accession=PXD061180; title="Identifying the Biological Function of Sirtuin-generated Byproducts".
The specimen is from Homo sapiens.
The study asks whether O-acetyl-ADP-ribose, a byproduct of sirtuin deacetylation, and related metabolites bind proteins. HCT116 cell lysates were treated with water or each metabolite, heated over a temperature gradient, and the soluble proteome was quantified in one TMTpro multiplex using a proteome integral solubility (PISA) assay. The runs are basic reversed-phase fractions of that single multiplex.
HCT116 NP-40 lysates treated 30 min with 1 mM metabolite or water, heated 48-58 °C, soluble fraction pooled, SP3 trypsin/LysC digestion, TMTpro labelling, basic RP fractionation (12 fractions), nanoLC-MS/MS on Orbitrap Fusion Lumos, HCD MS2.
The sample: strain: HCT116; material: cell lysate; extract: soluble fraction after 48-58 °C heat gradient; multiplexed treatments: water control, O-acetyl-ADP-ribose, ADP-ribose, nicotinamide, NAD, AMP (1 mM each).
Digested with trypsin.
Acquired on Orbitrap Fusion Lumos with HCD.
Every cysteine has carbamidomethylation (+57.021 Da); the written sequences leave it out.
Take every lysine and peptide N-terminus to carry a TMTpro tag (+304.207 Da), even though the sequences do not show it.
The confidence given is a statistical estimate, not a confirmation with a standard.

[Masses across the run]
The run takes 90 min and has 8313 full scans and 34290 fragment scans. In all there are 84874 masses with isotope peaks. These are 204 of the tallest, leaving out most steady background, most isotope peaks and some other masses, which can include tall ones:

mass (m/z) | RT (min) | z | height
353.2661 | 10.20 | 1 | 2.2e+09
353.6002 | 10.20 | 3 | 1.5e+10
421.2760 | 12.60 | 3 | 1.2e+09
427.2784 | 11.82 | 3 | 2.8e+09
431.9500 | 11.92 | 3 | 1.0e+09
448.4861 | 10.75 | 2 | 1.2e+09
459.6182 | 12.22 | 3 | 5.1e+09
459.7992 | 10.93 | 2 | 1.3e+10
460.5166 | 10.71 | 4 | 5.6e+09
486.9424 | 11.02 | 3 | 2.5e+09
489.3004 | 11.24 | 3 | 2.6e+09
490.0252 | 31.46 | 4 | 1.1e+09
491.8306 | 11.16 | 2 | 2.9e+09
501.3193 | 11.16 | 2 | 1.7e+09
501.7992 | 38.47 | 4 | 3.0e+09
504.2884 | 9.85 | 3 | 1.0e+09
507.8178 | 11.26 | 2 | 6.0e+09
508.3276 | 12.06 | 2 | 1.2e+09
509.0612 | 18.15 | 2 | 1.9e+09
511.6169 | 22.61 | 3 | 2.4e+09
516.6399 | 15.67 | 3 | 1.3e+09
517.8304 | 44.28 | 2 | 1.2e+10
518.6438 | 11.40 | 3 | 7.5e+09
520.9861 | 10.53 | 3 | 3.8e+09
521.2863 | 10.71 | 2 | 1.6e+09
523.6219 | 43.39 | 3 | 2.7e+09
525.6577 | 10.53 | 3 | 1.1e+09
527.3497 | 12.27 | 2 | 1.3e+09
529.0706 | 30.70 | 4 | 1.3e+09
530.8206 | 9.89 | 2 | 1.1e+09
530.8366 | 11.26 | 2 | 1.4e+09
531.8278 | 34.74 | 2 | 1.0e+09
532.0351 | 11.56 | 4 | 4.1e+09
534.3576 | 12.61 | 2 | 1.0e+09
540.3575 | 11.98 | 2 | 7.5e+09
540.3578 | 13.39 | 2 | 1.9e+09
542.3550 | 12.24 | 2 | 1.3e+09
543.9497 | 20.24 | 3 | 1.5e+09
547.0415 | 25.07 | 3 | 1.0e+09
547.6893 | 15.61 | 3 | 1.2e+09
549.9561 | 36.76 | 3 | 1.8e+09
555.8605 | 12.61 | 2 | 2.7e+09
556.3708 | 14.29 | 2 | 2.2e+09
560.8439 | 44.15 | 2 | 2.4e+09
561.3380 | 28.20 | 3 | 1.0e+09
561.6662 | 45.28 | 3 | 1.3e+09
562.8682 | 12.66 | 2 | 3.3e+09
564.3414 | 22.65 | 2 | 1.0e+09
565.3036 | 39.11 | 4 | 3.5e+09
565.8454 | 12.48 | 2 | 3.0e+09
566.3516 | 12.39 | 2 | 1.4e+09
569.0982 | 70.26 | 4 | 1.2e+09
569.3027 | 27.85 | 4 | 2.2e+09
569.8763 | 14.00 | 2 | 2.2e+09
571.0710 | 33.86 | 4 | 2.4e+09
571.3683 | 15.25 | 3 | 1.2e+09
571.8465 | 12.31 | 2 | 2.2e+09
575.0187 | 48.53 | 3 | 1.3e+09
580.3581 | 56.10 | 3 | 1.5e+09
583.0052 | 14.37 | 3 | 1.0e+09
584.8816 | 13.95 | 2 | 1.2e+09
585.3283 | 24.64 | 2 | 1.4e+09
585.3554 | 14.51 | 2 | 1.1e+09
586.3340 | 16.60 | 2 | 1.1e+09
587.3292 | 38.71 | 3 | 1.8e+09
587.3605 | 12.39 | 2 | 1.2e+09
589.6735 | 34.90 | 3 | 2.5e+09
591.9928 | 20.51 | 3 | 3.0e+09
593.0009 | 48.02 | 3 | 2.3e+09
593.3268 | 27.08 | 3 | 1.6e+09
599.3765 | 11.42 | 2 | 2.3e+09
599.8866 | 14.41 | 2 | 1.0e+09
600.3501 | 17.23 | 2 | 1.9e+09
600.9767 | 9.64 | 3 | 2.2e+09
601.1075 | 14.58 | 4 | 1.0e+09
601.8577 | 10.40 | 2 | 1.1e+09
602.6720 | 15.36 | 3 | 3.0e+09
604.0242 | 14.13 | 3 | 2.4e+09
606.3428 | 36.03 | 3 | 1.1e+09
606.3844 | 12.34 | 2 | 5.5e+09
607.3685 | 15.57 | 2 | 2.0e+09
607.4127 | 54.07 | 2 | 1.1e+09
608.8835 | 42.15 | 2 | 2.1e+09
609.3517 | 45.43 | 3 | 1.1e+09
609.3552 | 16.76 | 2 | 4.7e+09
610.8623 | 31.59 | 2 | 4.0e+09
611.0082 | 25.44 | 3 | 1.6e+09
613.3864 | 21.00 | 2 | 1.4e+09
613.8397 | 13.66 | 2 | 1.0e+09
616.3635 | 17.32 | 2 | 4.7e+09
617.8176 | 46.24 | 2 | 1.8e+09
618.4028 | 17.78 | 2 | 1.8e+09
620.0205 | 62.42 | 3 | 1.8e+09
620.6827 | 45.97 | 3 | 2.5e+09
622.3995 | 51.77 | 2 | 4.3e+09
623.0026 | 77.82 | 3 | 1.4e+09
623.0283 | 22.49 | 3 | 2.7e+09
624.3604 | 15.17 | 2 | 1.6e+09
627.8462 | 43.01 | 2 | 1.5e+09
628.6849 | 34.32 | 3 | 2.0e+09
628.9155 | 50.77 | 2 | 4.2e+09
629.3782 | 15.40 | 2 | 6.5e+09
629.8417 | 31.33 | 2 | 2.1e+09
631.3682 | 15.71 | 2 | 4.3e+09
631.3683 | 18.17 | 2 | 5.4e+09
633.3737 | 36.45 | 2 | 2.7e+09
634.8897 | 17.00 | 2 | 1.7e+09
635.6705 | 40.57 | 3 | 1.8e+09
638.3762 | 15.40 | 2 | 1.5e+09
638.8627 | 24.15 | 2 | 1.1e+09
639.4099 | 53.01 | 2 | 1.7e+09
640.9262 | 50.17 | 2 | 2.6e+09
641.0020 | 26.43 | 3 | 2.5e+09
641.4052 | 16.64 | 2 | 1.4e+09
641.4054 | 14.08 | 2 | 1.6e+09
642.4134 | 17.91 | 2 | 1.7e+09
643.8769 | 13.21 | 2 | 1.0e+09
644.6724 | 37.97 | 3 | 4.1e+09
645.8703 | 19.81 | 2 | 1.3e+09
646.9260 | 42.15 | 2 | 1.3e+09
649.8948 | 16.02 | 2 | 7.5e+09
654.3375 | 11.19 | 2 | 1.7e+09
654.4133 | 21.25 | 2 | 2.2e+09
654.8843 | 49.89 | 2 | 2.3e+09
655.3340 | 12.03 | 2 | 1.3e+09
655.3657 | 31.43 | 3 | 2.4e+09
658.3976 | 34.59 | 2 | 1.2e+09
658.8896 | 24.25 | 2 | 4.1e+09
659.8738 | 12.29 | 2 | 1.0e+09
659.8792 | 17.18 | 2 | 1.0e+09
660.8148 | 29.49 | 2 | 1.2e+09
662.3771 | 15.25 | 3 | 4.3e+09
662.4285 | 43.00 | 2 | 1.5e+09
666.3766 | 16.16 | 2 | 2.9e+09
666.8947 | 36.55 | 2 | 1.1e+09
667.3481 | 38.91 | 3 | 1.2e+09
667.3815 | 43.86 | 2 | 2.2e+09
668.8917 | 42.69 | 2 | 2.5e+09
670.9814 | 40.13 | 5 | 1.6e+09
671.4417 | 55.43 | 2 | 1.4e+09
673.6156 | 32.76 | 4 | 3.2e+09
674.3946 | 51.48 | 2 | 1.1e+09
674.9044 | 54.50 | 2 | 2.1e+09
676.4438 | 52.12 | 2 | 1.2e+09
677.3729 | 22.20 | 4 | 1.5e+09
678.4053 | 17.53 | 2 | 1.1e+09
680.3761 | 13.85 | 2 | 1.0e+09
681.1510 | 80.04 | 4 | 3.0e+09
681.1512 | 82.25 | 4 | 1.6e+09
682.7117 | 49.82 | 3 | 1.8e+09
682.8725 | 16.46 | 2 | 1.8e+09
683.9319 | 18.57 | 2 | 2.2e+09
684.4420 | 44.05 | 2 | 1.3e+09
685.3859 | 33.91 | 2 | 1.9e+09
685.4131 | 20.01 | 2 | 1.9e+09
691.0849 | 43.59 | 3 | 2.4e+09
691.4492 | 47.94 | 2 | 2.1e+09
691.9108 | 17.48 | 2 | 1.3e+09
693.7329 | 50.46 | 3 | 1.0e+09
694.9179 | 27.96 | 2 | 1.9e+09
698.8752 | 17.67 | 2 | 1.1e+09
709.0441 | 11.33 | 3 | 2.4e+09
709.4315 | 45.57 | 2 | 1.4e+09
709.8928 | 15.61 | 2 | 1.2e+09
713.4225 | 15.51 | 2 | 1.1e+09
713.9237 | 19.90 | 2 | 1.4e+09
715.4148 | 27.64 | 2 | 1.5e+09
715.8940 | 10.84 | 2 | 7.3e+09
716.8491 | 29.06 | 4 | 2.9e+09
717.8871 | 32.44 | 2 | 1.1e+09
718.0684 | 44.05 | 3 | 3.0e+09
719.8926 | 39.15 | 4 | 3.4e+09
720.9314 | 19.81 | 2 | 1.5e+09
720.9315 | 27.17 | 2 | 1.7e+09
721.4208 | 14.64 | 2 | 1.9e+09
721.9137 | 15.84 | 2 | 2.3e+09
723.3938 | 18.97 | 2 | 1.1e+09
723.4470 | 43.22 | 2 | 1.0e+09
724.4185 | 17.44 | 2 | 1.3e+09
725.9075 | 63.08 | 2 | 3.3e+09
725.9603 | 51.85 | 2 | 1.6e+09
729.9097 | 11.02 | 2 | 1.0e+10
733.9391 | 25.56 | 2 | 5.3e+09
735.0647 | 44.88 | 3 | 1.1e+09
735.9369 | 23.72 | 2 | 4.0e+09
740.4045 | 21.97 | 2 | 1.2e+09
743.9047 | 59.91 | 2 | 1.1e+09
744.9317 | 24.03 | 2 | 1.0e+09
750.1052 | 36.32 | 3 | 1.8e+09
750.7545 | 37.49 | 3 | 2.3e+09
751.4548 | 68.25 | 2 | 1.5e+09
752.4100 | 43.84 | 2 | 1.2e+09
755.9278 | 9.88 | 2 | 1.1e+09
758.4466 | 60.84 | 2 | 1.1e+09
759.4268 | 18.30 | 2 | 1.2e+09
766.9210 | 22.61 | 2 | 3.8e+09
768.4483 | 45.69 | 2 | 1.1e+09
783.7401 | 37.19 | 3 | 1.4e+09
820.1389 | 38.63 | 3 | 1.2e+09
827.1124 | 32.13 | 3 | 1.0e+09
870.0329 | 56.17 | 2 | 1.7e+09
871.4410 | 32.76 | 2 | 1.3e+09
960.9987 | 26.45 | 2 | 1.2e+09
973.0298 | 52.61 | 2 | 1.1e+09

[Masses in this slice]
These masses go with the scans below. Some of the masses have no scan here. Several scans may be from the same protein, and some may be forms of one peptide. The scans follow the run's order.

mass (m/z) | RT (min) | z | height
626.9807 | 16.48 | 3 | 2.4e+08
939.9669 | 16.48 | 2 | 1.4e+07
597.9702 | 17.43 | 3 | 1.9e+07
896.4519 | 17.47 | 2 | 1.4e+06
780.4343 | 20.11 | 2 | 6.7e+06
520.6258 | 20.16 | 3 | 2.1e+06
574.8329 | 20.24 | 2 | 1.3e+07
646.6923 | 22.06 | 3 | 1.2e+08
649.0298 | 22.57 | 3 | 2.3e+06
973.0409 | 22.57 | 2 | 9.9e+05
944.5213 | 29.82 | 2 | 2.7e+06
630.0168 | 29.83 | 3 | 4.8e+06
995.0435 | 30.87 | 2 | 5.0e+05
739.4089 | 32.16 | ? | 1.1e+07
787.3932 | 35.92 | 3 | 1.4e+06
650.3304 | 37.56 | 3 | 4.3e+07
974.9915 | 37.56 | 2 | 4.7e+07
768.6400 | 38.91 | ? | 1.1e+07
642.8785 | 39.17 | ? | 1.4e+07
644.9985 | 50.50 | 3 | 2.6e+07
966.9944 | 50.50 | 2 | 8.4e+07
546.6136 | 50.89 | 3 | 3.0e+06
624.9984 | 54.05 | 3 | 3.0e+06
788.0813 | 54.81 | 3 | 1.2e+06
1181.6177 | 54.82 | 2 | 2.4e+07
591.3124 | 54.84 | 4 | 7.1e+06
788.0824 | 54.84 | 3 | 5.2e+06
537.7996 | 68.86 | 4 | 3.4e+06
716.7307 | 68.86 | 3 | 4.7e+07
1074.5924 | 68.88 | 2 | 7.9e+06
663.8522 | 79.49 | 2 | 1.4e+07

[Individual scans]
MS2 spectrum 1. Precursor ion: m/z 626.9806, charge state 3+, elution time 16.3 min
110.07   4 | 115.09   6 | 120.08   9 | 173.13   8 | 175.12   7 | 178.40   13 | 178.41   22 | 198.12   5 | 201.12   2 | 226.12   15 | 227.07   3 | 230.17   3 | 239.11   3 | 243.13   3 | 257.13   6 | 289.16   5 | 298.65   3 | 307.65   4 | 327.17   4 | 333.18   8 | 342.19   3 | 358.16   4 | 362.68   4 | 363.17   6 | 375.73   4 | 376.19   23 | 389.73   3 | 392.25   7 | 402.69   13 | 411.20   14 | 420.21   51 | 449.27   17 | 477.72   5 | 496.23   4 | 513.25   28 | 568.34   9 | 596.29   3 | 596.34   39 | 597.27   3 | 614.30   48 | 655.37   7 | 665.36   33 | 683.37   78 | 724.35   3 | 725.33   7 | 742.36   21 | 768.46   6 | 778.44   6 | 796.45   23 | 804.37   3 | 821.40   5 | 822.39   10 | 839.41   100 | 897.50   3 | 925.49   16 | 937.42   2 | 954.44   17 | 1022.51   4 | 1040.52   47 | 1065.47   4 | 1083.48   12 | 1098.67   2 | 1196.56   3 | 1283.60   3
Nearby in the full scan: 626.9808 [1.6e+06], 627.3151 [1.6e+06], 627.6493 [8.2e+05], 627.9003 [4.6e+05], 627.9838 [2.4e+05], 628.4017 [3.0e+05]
Best match: SGFSLEDPQTHSNR, very high, 99%
From: Heat shock protein HSP 90-beta (HSP90AB1, P08238)
Explained peaks: 839.41: y7, 683.37: b4, 420.21: y7 2+, 614.30: y5, 1040.52: b7, 596.34: b3, 665.36: b4-H2O, 513.25: y4, 796.45: b5, 376.19: y3, 742.36: y6, 449.27: b2, 954.44: y8, 925.49: b6, 226.12: internal-PQ, 411.20: y7-H2O 2+, 1083.48: y9, 822.39: y7-NH3, 120.08: Imm-F, 568.34: a3, 173.13: internal-SL-CO, 392.25: b1, 175.12: y1, 725.33: y6-NH3, 655.37: a4, 778.44: b5-H2O, 363.17: y6-NH3 2+, 257.13: y4 2+, 768.46: a5, 821.40: y7-H2O, 289.16: y2, 477.72: y8 2+, 198.12: internal-PQ-CO, 362.68: y6-H2O 2+, 327.17: internal-PQT, 307.65: y5 2+, 1065.47: y9-H2O, 358.16: internal-LED, 110.07: Imm-H, 1022.51: b7-H2O, 496.23: y4-NH3, 239.11: internal-TH, 243.13: internal-LE, 1196.56: y10, 1283.60: y11, 298.65: y5-H2O 2+, 724.35: y6-H2O, 596.29: y5-H2O, 897.50: a6, 597.27: y5-NH3, 201.12: internal-SL, 937.42: y8-NH3

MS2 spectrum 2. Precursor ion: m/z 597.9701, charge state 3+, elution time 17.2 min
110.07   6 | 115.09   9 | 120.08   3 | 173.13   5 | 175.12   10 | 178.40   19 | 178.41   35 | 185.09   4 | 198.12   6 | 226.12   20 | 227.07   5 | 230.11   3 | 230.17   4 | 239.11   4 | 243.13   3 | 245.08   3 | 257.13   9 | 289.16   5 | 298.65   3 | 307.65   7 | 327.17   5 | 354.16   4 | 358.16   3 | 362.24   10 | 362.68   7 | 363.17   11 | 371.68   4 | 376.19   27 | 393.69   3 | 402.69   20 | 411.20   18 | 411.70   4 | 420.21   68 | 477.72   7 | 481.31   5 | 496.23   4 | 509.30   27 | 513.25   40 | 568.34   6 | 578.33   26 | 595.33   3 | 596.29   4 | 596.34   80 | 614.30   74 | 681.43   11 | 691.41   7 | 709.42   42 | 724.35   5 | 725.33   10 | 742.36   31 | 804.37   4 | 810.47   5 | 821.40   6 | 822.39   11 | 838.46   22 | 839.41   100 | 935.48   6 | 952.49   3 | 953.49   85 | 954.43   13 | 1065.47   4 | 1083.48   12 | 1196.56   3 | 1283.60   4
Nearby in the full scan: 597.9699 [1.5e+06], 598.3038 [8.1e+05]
Compared with scan 1, the neutral mass is about 87.03 Da lighter. Shared peaks include scan 1's y6, y7, y7 2+, y8, y8 2+, y9, y10 and y11. Shifted by that mass: scan 1's b2 to 362.24 (b1 here), b3 to 509.30 (b2 here), b4 to 596.34 (b3 here), b5 to 709.42 (b4 here), b6 to 838.46 (b5 here).
Best match: GFSLEDPQTHSNR, very high, 99%
From: Heat shock protein HSP 90-beta (HSP90AB1, P08238)
Explained peaks: 839.41: y7, 953.49: b6, 596.34: b3, 614.30: y5, 420.21: y7 2+, 709.42: b4, 513.25: y4, 742.36: y6, 509.30: b2, 376.19: y3, 578.33: b3-H2O, 838.46: b5, 226.12: internal-PQ, 411.20: y7-H2O 2+, 954.43: y8, 1083.48: y9, 363.17: y6-NH3 2+, 822.39: y7-NH3, 681.43: a4, 725.33: y6-NH3, 175.12: y1, 362.24: b1, 257.13: y4 2+, 362.68: y6-H2O 2+, 691.41: b4-H2O, 307.65: y5 2+, 477.72: y8 2+, 568.34: a3, 821.40: y7-H2O, 110.07: Imm-H, 198.12: internal-PQ-CO, 935.48: b6-H2O, 289.16: y2, 481.31: a2, 327.17: internal-PQT, 227.07: internal-ED-H2O, 724.35: y6-H2O, 810.47: a5, 1065.47: y9-H2O, 496.23: y4-NH3, 371.68: y6 2+, 596.29: y5-H2O, 411.70: y7-NH3 2+, 239.11: internal-TH, 1283.60: y11, 358.16: internal-LED, 245.08: internal-ED, 243.13: internal-LE, 298.65: y5-H2O 2+, 230.11: internal-QT, 1196.56: y10, 120.08: Imm-F

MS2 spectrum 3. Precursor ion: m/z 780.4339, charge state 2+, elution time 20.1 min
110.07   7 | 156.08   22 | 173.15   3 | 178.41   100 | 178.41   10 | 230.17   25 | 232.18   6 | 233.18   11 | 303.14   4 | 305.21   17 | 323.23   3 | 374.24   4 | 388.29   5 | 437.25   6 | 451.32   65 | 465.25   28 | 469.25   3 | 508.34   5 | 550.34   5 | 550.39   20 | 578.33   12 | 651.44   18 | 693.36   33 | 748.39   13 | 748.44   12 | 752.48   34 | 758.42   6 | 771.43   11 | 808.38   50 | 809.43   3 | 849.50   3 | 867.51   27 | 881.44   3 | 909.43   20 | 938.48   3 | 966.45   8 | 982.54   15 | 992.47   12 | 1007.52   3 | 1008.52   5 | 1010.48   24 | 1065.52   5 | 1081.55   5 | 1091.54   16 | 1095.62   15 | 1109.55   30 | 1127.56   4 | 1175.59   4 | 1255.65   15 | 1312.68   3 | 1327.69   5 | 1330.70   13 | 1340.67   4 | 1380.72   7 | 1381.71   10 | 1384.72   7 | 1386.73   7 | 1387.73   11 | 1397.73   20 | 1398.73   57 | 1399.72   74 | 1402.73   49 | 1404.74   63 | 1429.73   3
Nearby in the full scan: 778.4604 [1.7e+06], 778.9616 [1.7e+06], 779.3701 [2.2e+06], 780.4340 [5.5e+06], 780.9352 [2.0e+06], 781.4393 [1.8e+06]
Best match: CLDDTTVK, very high, 99%
From: Ras-related protein Rab-5C (RAB5C, P51148) (or a close relative)
Explained peaks: 451.32: y1, 808.38: b4, 752.48: y4, 693.36: b3, 1109.55: b7, 465.25: b1, 867.51: y5, 1010.48: b6, 909.43: b5, 550.39: y2, 651.44: y3, 305.21: intact tag, 1091.54: b7-H2O, 982.54: y6, 1095.62: y7, 578.33: b2, 992.47: b6-H2O, 771.43: precursor-H2O 2+, 437.25: a1, 550.34: a2, 1081.55: a7, 849.50: y5-H2O

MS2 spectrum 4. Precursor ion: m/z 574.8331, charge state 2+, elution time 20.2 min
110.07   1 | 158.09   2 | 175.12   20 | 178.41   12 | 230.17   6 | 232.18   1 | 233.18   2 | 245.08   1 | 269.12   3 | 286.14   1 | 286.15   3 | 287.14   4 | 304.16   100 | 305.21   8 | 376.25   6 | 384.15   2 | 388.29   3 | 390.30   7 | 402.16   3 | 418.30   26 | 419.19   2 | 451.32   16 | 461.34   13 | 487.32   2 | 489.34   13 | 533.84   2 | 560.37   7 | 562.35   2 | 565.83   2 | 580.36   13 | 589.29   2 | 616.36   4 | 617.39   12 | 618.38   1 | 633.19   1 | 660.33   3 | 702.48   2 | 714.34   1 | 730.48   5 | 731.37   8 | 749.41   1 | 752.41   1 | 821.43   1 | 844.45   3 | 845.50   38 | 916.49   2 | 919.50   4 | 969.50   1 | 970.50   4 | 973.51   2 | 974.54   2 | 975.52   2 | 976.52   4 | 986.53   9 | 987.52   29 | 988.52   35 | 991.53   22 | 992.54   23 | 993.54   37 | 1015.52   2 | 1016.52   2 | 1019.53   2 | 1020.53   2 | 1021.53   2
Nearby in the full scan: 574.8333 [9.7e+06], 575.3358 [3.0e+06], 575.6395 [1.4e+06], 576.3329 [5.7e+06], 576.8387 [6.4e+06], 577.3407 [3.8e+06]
Best match: LAAGLDER, very high, 99%
From: Voltage-dependent calcium channel beta subunit-associated regulatory protein (CBARP, Q8N350)
Explained peaks: 304.16: y2, 845.50: b6, 418.30: b1, 175.12: y1, 489.34: b2, 461.34: a2, 617.39: b4, 305.21: intact tag, 731.37: y7, 390.30: a1, 560.37: b3, 730.48: b5, 287.14: y2-NH3, 286.15: y2-H2O, 660.33: y6, 402.16: y3-NH3, 974.54: b7, 565.83: precursor-H2O 2+, 702.48: a5, 158.09: y1-NH3, 589.29: y5, 419.19: y3, 245.08: internal-DE, 286.14: internal-GLD, 714.34: y7-NH3

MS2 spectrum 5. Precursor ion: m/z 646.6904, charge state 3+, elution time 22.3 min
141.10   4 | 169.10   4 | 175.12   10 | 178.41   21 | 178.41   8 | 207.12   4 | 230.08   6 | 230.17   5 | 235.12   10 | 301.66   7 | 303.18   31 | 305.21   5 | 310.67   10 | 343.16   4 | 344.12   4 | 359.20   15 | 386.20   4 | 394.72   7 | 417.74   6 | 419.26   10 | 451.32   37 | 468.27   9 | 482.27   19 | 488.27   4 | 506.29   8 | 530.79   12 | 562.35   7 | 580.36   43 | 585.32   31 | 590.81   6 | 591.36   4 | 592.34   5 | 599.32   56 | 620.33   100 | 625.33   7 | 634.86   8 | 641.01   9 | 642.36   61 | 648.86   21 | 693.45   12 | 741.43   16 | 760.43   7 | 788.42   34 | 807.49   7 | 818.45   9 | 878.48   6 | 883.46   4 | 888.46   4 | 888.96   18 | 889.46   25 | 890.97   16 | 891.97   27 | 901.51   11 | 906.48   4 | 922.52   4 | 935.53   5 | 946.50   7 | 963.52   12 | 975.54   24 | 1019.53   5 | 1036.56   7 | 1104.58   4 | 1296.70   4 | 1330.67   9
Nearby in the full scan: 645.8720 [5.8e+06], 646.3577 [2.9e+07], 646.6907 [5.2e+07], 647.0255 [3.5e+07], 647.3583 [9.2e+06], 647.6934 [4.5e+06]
Best match: RFPEEPHVPLEQR, very high, 99%
From: 5'(3')-deoxyribonucleotidase, cytosolic type (NT5C, Q8TCD5)
Explained peaks: 642.36: y5, 599.32: b7 2+, 303.18: y2, 975.54: y8, 648.86: b8 2+, 482.27: b5 2+, 741.43: y6, 963.52: b5, 530.79: b6 2+, 175.12: y1, 1330.67: y11, 818.45: b11 2+, 641.01: precursor-NH3 3+, 625.33: y5-NH3, 946.50: b5-NH3, 417.74: b4 2+, 590.81: b7-NH3 2+, 878.48: y7, 305.21: intact tag, 935.53: a5, 488.27: y8 2+, 1296.70: b8, 1104.58: y9, 591.36: b2-NH3

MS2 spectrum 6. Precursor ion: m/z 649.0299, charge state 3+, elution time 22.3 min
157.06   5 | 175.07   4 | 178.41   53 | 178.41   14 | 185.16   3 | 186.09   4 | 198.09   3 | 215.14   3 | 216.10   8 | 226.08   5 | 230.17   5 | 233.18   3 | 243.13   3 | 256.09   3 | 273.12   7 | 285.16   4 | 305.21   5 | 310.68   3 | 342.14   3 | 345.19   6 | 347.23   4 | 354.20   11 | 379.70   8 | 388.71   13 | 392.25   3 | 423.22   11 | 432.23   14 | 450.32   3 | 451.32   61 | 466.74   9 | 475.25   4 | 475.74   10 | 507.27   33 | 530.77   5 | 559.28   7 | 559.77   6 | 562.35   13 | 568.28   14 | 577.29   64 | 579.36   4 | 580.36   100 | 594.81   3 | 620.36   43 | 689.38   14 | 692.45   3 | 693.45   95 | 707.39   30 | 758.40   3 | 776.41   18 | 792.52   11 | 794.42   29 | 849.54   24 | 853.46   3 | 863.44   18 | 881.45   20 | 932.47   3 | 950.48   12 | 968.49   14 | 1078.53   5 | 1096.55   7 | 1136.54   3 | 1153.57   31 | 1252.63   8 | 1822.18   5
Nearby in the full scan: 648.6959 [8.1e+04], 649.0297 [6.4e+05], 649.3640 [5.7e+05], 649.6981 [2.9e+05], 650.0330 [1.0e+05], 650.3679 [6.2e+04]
Best match: SDISSSSQGVIEK, very high, 99%
From: Nuclear receptor coactivator 1 (NCOA1, Q15788)
Explained peaks: 580.36: y2, 693.45: y3, 451.32: y1, 620.36: b3, 507.27: b2, 1153.57: b9, 707.39: b4, 794.42: b5, 849.54: y5, 881.45: b6, 863.44: b6-H2O, 776.41: b5-H2O, 968.49: b7, 689.38: b4-H2O, 562.35: y2-H2O, 950.48: b7-H2O, 792.52: y4, 216.10: internal-SQ, 1252.63: b10, 1096.55: b8, 273.12: internal-SQG, 157.06: internal-SS-H2O, 1078.53: b8-H2O, 305.21: intact tag, 347.23: y3 2+, 186.09: internal-QG, 285.16: internal-QGV, 175.07: internal-SS, 243.13: internal-IE, 215.14: internal-IE-CO, 853.46: a6, 392.25: b1, 1136.54: b9-NH3, 198.09: internal-SQ-H2O

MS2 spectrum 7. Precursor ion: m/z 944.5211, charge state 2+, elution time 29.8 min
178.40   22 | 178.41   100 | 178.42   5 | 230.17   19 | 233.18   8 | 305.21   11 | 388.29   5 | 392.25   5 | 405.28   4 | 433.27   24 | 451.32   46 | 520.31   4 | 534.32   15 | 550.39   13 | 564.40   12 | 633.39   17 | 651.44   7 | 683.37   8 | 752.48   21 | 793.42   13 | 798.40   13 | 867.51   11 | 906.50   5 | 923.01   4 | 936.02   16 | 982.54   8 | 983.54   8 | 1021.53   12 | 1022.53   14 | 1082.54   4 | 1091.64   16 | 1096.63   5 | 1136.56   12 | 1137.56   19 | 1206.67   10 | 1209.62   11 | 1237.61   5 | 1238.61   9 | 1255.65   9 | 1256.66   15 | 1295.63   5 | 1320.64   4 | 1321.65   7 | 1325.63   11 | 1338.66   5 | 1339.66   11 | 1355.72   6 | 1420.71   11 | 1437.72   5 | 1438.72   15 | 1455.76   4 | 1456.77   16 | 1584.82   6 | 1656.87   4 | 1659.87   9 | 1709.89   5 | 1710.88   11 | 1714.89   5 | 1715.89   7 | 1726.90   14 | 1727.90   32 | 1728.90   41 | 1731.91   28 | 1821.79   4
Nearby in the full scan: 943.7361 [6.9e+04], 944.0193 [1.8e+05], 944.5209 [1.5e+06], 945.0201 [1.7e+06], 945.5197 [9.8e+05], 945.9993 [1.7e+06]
Against scan 3, this peptide measures about 328.17 Da heavier. Shared peaks include scan 3's y1, y2, y3, y4, y5 and y6. Shifted by that mass: that scan's b1 to 793.42 (b4 here), b2 to 906.50 (b5 here), b3 to 1021.53 (b6 here), b4 to 1136.56 (b7 here), b5 to 1237.61 (b8 here).
Best match: QTVCLDDTTVK, very high, 99%
From: Ras-related protein Rab-5C (RAB5C, P51148) (or a close relative)
Explained peaks: 451.32: y1, 433.27: b1, 752.48: y4, 633.39: b3, 936.02: precursor-NH3 2+, 534.32: b2, 1022.53: b6 isotope, 550.39: y2, 793.42: b4, 1136.56: b7, 1021.53: b6, 305.21: intact tag, 867.51: y5, 1255.65: y8, 983.54: y6 isotope, 982.54: y6, 651.44: y3, 1338.66: b9, 906.50: b5, 1237.61: b8, 1437.72: b10, 1455.76: y10, 405.28: a1, 1320.64: b9-H2O

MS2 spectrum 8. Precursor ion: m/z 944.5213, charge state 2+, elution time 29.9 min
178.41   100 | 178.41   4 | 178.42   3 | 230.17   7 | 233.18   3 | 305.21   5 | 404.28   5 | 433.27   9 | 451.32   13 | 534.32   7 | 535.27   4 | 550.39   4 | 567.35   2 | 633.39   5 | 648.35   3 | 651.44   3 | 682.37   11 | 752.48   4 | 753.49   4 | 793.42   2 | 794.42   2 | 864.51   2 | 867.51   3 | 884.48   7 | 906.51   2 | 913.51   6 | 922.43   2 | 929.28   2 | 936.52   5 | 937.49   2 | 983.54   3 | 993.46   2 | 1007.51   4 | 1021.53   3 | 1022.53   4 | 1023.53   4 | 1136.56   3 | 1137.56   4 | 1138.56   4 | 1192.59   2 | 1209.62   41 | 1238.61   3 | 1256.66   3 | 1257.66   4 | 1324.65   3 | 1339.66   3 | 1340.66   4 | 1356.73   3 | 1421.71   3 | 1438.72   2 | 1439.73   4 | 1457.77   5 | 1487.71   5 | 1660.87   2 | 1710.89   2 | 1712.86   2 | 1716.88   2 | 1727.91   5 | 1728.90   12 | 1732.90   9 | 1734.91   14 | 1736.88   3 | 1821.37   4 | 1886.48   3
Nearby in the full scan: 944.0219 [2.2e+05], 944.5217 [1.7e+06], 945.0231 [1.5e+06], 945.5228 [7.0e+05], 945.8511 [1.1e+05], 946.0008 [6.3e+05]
Same precursor as scan 7 and at about the same time. Recurring here: that scan's b5, b6, b7, y1, y2, y3, y4 and y5.
Best match: QTVCLDDTTVK, very high, 99%
From: Ras-related protein Rab-5C (RAB5C, P51148) (or a close relative)
Explained peaks: 451.32: y1, 433.27: b1, 534.32: b2, 305.21: intact tag, 633.39: b3, 1138.56: b7 2nd isotope, 1137.56: b7 isotope, 752.48: y4, 550.39: y2, 651.44: y3, 867.51: y5, 1136.56: b7, 1021.53: b6, 794.42: b4 isotope, 793.42: b4, 906.51: b5

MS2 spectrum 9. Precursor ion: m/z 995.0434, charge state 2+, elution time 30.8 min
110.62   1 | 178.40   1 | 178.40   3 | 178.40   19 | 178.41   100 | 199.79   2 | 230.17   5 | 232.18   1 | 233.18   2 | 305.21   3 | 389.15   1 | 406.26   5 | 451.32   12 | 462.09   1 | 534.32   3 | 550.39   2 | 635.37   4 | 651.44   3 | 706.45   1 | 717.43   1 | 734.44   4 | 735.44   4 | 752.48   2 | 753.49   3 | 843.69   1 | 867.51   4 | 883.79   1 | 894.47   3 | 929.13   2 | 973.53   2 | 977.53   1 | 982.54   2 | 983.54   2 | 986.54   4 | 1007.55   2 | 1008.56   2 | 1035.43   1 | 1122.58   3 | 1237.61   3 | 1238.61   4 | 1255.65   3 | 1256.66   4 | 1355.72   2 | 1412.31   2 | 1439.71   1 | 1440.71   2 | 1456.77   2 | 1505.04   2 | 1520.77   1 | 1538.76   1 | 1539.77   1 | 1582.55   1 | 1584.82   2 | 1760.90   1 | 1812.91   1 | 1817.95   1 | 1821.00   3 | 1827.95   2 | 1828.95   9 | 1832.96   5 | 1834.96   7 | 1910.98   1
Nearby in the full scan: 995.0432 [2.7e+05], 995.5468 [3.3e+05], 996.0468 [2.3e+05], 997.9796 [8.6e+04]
Against scan 8, the neutral mass is about 101.04 Da heavier. Recurring here: that scan's y1, y2, y3, y4 and y5. Shifted by that mass: that scan's b1 to 534.32 (b2 here), b2 to 635.37 (b3 here), b3 to 734.44 (b4 here), b4 to 894.47 (b5 here), b5 to 1007.55 (b6 here).
Best match: TQTVCLDDTTVK, very high, 99%
From: Ras-related protein Rab-5C (RAB5C, P51148) (or a close relative)
Explained peaks: 451.32: y1, 406.26: b1, 635.37: b3, 867.51: y5, 1256.66: y8 isotope, 734.44: b4, 1122.58: b7, 1255.65: y8, 651.44: y3, 305.21: intact tag, 534.32: b2, 1237.61: b8, 894.47: b5, 752.48: y4, 983.54: y6 isotope, 550.39: y2, 982.54: y6, 1008.56: b6 isotope, 1440.71: b10 isotope, 1007.55: b6, 1539.77: b11 isotope, 1439.71: b10, 1520.77: b11-H2O, 1538.76: b11, 706.45: a4

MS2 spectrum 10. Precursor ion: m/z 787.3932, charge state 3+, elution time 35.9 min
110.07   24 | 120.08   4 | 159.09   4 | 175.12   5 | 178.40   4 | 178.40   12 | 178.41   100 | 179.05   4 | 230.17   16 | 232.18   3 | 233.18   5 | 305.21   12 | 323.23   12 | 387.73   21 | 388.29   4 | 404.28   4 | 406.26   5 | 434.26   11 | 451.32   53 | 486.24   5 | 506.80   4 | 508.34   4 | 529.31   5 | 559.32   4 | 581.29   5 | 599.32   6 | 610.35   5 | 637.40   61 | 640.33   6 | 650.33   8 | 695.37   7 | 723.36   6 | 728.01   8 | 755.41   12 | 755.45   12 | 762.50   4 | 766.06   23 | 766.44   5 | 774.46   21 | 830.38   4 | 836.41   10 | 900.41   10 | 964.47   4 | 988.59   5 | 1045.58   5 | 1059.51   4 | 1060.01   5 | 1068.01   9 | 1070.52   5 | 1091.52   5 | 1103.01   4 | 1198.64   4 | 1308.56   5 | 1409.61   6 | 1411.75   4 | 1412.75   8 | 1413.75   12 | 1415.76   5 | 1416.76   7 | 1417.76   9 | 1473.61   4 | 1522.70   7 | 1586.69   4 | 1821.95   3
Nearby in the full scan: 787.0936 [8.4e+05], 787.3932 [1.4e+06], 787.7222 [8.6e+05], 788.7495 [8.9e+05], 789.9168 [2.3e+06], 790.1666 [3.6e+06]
Best match: EM[Oxidation]FGDQNDDTLHWK, high, 90%
From: Interleukin-13 receptor subunit alpha-1 (IL13RA1, P78552)
Explained peaks: 637.40: y2, 451.32: y1, 110.07: Imm-H, 766.06: precursor-CH4SO 3+, 774.46: y3, 387.73: y3 2+, 305.21: intact tag, 434.26: b1, 900.41: b5, 836.41: b5-CH4SO, 1522.70: b11-CH4SO, 1409.61: b10-CH4SO, 1308.56: b9-CH4SO, 581.29: b2, 406.26: a1, 988.59: y5, 120.08: Imm-F, 1473.61: b10, 159.09: Imm-W, 1586.69: b11, 964.47: b6-CH4SO

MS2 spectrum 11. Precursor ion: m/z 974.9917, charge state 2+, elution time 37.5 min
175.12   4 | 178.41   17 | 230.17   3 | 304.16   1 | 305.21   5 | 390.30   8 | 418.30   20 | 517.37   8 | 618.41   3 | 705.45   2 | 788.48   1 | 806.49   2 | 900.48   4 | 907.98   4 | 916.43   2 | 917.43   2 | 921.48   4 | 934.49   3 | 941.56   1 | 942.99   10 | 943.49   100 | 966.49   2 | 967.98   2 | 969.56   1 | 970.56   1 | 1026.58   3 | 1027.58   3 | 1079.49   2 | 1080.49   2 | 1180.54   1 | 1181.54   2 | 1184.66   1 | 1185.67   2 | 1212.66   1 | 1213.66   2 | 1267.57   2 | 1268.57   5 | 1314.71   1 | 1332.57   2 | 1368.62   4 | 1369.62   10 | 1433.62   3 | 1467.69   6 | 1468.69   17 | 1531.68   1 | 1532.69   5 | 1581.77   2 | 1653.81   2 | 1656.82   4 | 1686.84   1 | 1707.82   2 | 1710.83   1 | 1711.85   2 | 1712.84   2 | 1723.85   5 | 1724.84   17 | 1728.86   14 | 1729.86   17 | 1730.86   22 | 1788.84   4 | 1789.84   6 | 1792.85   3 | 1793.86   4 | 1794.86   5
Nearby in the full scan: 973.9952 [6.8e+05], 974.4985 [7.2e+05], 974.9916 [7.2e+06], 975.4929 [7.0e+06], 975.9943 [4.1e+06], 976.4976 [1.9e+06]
Best match: IVTSTYGWTANM[Oxidation]ER, high, 90%
From: Heat shock protein HSP 90-beta (HSP90AB1, P08238) (or a close relative)
Explained peaks: 418.30: b1, 942.99: precursor-CH4SO 2+, 517.37: b2, 390.30: a1, 1467.69: y13-CH4SO, 305.21: intact tag, 175.12: y1, 1368.62: y12-CH4SO, 618.41: b3, 1027.58: b7 isotope, 1026.58: b7, 1267.57: y11-CH4SO, 1080.49: y9-CH4SO isotope, 1213.66: b8 isotope, 917.43: y8-CH4SO isotope, 806.49: b5, 1079.49: y9-CH4SO, 705.45: b4, 916.43: y8-CH4SO, 970.56: b6 isotope, 304.16: y2, 1531.68: y13, 788.48: b5-H2O, 1212.66: b8, 969.56: b6, 1180.54: y10-CH4SO, 941.56: a6, 1184.66: a8

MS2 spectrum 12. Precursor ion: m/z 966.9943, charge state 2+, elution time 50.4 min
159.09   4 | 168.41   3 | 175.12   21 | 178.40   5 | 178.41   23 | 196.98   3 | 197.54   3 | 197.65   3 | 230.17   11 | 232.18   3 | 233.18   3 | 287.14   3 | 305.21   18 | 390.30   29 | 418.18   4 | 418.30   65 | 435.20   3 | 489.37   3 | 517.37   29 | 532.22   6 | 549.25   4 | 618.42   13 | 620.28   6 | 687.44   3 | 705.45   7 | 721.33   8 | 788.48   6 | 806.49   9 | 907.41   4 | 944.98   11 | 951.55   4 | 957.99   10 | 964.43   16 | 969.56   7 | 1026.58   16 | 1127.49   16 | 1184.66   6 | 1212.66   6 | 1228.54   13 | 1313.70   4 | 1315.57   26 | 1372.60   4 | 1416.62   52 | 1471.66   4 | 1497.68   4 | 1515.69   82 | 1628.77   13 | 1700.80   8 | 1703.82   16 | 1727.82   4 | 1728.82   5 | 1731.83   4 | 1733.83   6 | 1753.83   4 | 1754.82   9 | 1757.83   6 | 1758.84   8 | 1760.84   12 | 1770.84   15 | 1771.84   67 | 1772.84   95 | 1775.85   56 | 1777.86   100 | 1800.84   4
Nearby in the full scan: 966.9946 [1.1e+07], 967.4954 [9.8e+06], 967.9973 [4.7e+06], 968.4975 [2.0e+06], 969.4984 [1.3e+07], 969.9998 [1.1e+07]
Against scan 11, this peptide measures about 15.99 Da lighter. Shared peaks include scan 11's b2, b3, b4, b5, b6, b7, b8 and y1. Shifted by that mass: that scan's y13 to 1515.69.
Best match: IVTSTYGWTANMER, very high, 99%
From: Heat shock protein HSP 90-beta (HSP90AB1, P08238) (or a close relative)
Explained peaks: 1515.69: y13, 418.30: b1, 1416.62: y12, 517.37: b2, 390.30: a1, 1315.57: y11, 175.12: y1, 305.21: intact tag, 1026.58: b7, 1127.49: y9, 964.43: y8, 618.42: b3, 1228.54: y10, 957.99: precursor-H2O 2+, 806.49: b5, 721.33: y6, 705.45: b4, 969.56: b6, 1184.66: a8, 1212.66: b8, 788.48: b5-H2O, 620.28: y5, 532.22: y4-NH3, 418.18: y3-NH3, 907.41: y7, 1313.70: b9, 549.25: y4, 951.55: b6-H2O, 159.09: Imm-W, 1497.68: y13-H2O, 287.14: y2-NH3, 687.44: b4-H2O, 489.37: a2, 435.20: y3

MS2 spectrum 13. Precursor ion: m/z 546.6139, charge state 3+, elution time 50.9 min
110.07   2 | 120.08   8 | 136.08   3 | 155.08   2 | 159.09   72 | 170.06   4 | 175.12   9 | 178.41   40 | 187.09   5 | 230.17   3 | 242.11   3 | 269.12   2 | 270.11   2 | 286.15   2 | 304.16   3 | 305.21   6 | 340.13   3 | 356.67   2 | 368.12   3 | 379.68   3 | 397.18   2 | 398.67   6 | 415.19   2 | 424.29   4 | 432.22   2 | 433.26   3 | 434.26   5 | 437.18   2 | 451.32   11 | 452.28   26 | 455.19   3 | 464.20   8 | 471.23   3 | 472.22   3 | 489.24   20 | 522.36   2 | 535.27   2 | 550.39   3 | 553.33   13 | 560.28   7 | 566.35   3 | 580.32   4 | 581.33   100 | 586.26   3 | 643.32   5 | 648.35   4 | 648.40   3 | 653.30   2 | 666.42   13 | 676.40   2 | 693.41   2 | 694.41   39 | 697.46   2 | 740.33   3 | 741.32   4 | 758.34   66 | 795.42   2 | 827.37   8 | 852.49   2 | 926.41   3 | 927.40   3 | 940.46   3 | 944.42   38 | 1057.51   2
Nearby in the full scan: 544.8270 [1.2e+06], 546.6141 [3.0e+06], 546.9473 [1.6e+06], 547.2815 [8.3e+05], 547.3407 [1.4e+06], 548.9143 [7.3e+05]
Best match: FEIWDT[Dehydrated]AGQER, moderate, 75% / FEIWD[Dehydrated]TAGQER, very low, 10%
From: Ras-related protein Rab-5C (RAB5C, P51148) (or a close relative)
Explained peaks (best match): 581.33: b2, 159.09: Imm-W, 758.34: y7, 694.41: b3, 944.42: y8, 452.28: b1, 489.24: y4, 553.33: a2, 666.42: a3, 175.12: y1, 120.08: Imm-F, 464.20: y8-NH3 2+, 560.28: y5, 305.21: intact tag, 643.32: y6, 741.32: y7-NH3, 424.29: a1, 379.68: y7 2+, 471.23: y4-H2O, 740.33: y7-H2O, 926.41: y8-H2O, 927.40: y8-NH3, 304.16: y2, 472.22: y4-NH3, 155.08: internal-T[Dehydrated]A, 270.11: internal-DT[Dehydrated]A, 415.19: y3-NH3, 1057.51: y9, 676.40: b3-H2O, 432.22: y3, 286.15: y2-H2O

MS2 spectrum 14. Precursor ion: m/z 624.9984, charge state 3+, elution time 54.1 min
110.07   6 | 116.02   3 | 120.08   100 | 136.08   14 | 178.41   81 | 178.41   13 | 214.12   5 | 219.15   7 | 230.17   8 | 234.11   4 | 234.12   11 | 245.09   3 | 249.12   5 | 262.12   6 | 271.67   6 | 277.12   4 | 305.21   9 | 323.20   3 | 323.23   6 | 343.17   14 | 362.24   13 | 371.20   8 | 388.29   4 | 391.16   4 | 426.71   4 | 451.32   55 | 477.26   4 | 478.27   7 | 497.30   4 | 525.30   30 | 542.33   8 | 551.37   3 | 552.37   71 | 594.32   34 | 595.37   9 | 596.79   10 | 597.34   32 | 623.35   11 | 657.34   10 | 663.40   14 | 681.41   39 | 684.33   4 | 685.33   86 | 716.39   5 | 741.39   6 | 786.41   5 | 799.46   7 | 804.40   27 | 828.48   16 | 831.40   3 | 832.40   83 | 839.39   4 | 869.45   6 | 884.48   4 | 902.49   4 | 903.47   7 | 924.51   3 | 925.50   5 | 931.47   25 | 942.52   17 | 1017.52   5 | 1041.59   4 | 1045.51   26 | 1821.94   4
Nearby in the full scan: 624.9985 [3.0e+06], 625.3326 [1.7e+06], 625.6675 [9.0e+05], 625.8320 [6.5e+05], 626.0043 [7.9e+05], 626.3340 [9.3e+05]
Best match: GYCFVNFETK, very high, 99%
From: Probable RNA-binding protein 18 (RBM18, Q96H35)
Explained peaks: 120.08: Imm-F, 685.33: b3, 832.40: b4, 552.37: y2, 451.32: y1, 681.41: y3, 525.30: b2, 804.40: a4, 1045.51: b6, 931.47: b5, 942.52: y5, 828.48: y4, 136.08: Imm-Y, 663.40: y3-H2O, 362.24: b1, 234.12: internal-NF-CO, 657.34: a3, 305.21: intact tag, 903.47: a5, 262.12: internal-NF, 214.12: internal-VN, 925.50: y5-NH3, 249.12: internal-FE-CO, 1017.52: a6, 277.12: internal-FE, 391.16: internal-NFE, 1041.59: y6, 497.30: a2, 924.51: y5-H2O

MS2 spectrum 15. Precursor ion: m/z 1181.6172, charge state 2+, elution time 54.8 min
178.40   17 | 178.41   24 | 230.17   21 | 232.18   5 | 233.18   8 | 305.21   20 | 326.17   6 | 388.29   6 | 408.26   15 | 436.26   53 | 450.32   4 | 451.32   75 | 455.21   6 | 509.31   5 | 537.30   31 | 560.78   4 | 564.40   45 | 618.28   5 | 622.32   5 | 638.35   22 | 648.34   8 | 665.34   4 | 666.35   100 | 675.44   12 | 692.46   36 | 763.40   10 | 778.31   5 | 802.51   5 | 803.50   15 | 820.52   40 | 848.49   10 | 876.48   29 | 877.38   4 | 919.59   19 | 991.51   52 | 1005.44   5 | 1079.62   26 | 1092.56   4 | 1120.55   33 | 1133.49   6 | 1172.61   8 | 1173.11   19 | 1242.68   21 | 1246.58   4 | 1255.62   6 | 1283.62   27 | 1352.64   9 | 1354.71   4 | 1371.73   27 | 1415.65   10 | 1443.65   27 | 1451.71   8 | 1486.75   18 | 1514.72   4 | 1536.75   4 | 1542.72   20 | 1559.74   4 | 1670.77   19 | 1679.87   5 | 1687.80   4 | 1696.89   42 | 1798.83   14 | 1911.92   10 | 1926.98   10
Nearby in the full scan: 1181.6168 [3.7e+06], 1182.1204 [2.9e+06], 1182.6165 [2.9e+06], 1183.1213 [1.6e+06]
Best match: MTEPIDEYCVQQLK, very high, 99%
From: Heat shock protein HSP 90-beta (HSP90AB1, P08238) (or a close relative)
Explained peaks: 666.35: b3, 451.32: y1, 436.26: b1, 991.51: b6, 564.40: y2, 1696.89: y11, 820.52: y4, 692.46: y3, 1120.55: b7, 537.30: b2, 876.48: b5, 1443.65: b9, 1283.62: b8, 1371.73: y8, 1079.62: y6, 638.35: a3, 1242.68: y7, 1542.72: b10, 305.21: intact tag, 1670.77: b11, 1173.11: precursor-NH3 2+, 919.59: y5, 1486.75: y9, 803.50: y4-NH3, 408.26: a1, 1798.83: b12, 675.44: y3-NH3, 1926.98: y13, 763.40: b4, 848.49: a5, 1911.92: b13, 1415.65: a9, 648.34: b3-H2O, 1172.61: precursor-H2O 2+, 455.21: internal-EPID, 326.17: internal-PID, 1255.62: a8, 802.51: y4-H2O, 1679.87: y11-NH3, 778.31: internal-PIDEYC, 618.28: internal-PIDEY, 509.31: a2, 1514.72: a10, 1354.71: y8-NH3, 1092.56: a7

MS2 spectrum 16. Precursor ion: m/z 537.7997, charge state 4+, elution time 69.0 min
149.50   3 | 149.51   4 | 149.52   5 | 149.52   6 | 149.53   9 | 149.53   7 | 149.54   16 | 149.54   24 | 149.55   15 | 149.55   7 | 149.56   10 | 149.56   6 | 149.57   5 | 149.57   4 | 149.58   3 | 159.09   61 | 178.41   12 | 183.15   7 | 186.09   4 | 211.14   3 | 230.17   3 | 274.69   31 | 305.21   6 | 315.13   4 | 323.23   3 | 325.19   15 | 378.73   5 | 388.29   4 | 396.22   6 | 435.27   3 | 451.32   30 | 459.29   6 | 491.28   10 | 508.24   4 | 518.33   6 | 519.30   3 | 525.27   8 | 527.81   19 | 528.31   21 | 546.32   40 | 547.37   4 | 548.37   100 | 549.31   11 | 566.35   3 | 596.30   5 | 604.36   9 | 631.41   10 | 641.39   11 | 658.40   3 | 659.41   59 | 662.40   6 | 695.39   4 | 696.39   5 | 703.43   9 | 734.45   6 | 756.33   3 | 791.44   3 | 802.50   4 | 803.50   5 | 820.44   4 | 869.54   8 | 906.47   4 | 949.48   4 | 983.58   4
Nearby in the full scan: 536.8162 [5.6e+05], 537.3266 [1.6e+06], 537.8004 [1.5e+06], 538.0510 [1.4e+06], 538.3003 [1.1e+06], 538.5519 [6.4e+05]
Best match: PGSLPLNAEACWPK, very high, 99%
From: Hydroxymethylglutaryl-CoA synthase, cytoplasmic (HMGCS1, Q01581)
Explained peaks: 548.37: y2, 159.09: Imm-W, 659.41: b4, 546.32: b3, 274.69: y2 2+, 451.32: y1, 528.31: b3-H2O, 325.19: internal-PLN, 641.39: b4-H2O, 631.41: a4, 525.27: internal-PLNAE, 869.54: b6, 183.15: internal-LP-CO, 305.21: intact tag, 396.22: internal-PLNA, 459.29: b2, 518.33: a3, 734.45: y3, 596.30: internal-PLNAEA, 315.13: internal-NAE, 186.09: internal-NA, 983.58: b7, 211.14: internal-LP

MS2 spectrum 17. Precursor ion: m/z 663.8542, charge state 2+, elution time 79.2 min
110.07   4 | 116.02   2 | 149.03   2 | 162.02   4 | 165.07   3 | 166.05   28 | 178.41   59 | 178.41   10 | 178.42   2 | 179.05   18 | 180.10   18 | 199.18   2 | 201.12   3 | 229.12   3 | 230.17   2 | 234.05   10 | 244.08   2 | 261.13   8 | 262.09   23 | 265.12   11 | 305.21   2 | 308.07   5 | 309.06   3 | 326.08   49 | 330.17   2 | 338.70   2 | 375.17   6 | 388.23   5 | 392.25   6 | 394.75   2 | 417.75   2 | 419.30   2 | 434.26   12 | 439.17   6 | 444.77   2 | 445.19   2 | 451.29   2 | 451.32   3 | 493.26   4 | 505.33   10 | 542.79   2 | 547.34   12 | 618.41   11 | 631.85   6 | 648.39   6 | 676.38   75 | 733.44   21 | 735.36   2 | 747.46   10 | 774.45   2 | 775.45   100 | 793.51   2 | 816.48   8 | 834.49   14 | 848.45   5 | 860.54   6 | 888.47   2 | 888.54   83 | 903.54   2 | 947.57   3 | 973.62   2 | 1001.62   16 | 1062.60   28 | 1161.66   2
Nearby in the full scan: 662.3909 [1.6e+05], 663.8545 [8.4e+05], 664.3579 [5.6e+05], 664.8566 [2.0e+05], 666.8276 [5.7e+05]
Best match: ELEVLLM[Oxidation]C, very high, 99%
From: Large ribosomal subunit protein eL32 (RPL32, P62910)
Explained peaks: 775.45: b4, 888.54: b5, 676.38: b3, 326.08: y2, 262.09: y2-CH4SO, 179.05: y1, 1001.62: b6, 434.26: b1, 547.34: b2, 747.46: a4, 261.13: internal-LM[Oxidation], 631.85: precursor-CH4SO 2+, 439.17: y3, 375.17: y3-CH4SO, 860.54: a5, 648.39: a3, 308.07: y2-H2O, 229.12: internal-EV, 201.12: internal-EV-CO, 973.62: a6, 305.21: intact tag

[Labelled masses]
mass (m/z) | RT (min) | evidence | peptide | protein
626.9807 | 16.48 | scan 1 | SGFSLEDPQTHSNR | HSP90AB1
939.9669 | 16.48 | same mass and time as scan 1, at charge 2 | SGFSLEDPQTHSNR | HSP90AB1
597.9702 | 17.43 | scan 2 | GFSLEDPQTHSNR | HSP90AB1
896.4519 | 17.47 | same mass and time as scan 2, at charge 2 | GFSLEDPQTHSNR | HSP90AB1
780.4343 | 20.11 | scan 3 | CLDDTTVK | RAB5C (or a close relative)
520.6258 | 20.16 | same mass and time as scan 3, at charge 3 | CLDDTTVK | RAB5C (or a close relative)
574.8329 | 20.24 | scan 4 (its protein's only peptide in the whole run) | LAAGLDER | CBARP (rests on one peptide)
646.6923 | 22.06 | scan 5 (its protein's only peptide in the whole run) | RFPEEPHVPLEQR | NT5C (rests on one peptide)
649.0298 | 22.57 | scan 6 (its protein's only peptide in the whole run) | SDISSSSQGVIEK | NCOA1 (rests on one peptide)
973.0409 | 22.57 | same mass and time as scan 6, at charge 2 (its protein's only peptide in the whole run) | SDISSSSQGVIEK | NCOA1 (rests on one peptide)
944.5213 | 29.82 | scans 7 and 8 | QTVCLDDTTVK | RAB5C (or a close relative)
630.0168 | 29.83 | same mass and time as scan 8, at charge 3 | QTVCLDDTTVK | RAB5C (or a close relative)
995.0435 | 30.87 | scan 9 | TQTVCLDDTTVK | RAB5C (or a close relative)
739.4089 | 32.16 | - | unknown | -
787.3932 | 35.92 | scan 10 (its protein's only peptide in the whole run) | EM[Oxidation]FGDQNDDTLHWK | IL13RA1 (rests on one peptide)
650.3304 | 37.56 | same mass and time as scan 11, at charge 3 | IVTSTYGWTANM[Oxidation]ER | HSP90AB1 (or a close relative)
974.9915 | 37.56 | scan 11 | IVTSTYGWTANM[Oxidation]ER | HSP90AB1 (or a close relative)
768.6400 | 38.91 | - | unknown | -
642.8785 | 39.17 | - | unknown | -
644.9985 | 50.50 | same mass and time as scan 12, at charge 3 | IVTSTYGWTANMER | HSP90AB1 (or a close relative)
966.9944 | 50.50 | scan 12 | IVTSTYGWTANMER | HSP90AB1 (or a close relative)
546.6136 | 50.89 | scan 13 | FEIWDT[Dehydrated]AGQER (site uncertain) | RAB5C (or a close relative)
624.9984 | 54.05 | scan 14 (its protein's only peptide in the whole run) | GYCFVNFETK | RBM18 (rests on one peptide)
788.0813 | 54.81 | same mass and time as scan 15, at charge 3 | MTEPIDEYCVQQLK | HSP90AB1 (or a close relative)
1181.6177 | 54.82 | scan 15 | MTEPIDEYCVQQLK | HSP90AB1 (or a close relative)
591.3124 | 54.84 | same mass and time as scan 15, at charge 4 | MTEPIDEYCVQQLK | HSP90AB1 (or a close relative)
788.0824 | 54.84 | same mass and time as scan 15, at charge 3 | MTEPIDEYCVQQLK | HSP90AB1 (or a close relative)
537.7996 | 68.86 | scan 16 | PGSLPLNAEACWPK | HMGCS1
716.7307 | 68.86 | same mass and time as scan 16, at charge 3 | PGSLPLNAEACWPK | HMGCS1
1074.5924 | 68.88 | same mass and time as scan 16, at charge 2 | PGSLPLNAEACWPK | HMGCS1
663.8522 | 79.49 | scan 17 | ELEVLLM[Oxidation]C | RPL32

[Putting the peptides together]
- Scans 1, 2, 11, 12 and 15: 4 peptides of Heat shock protein HSP 90-beta (HSP90AB1, P08238). These scans cover residues 513-526, 591-604 and 666-679 of its 724 residues. 2 of the peptides could also come from a close relative.
- Scans 3, 7, 8, 9 and 13: 4 peptides of Ras-related protein Rab-5C (RAB5C, P51148). These scans cover residues 60-82 of its 216 residues. Each could also come from a close relative.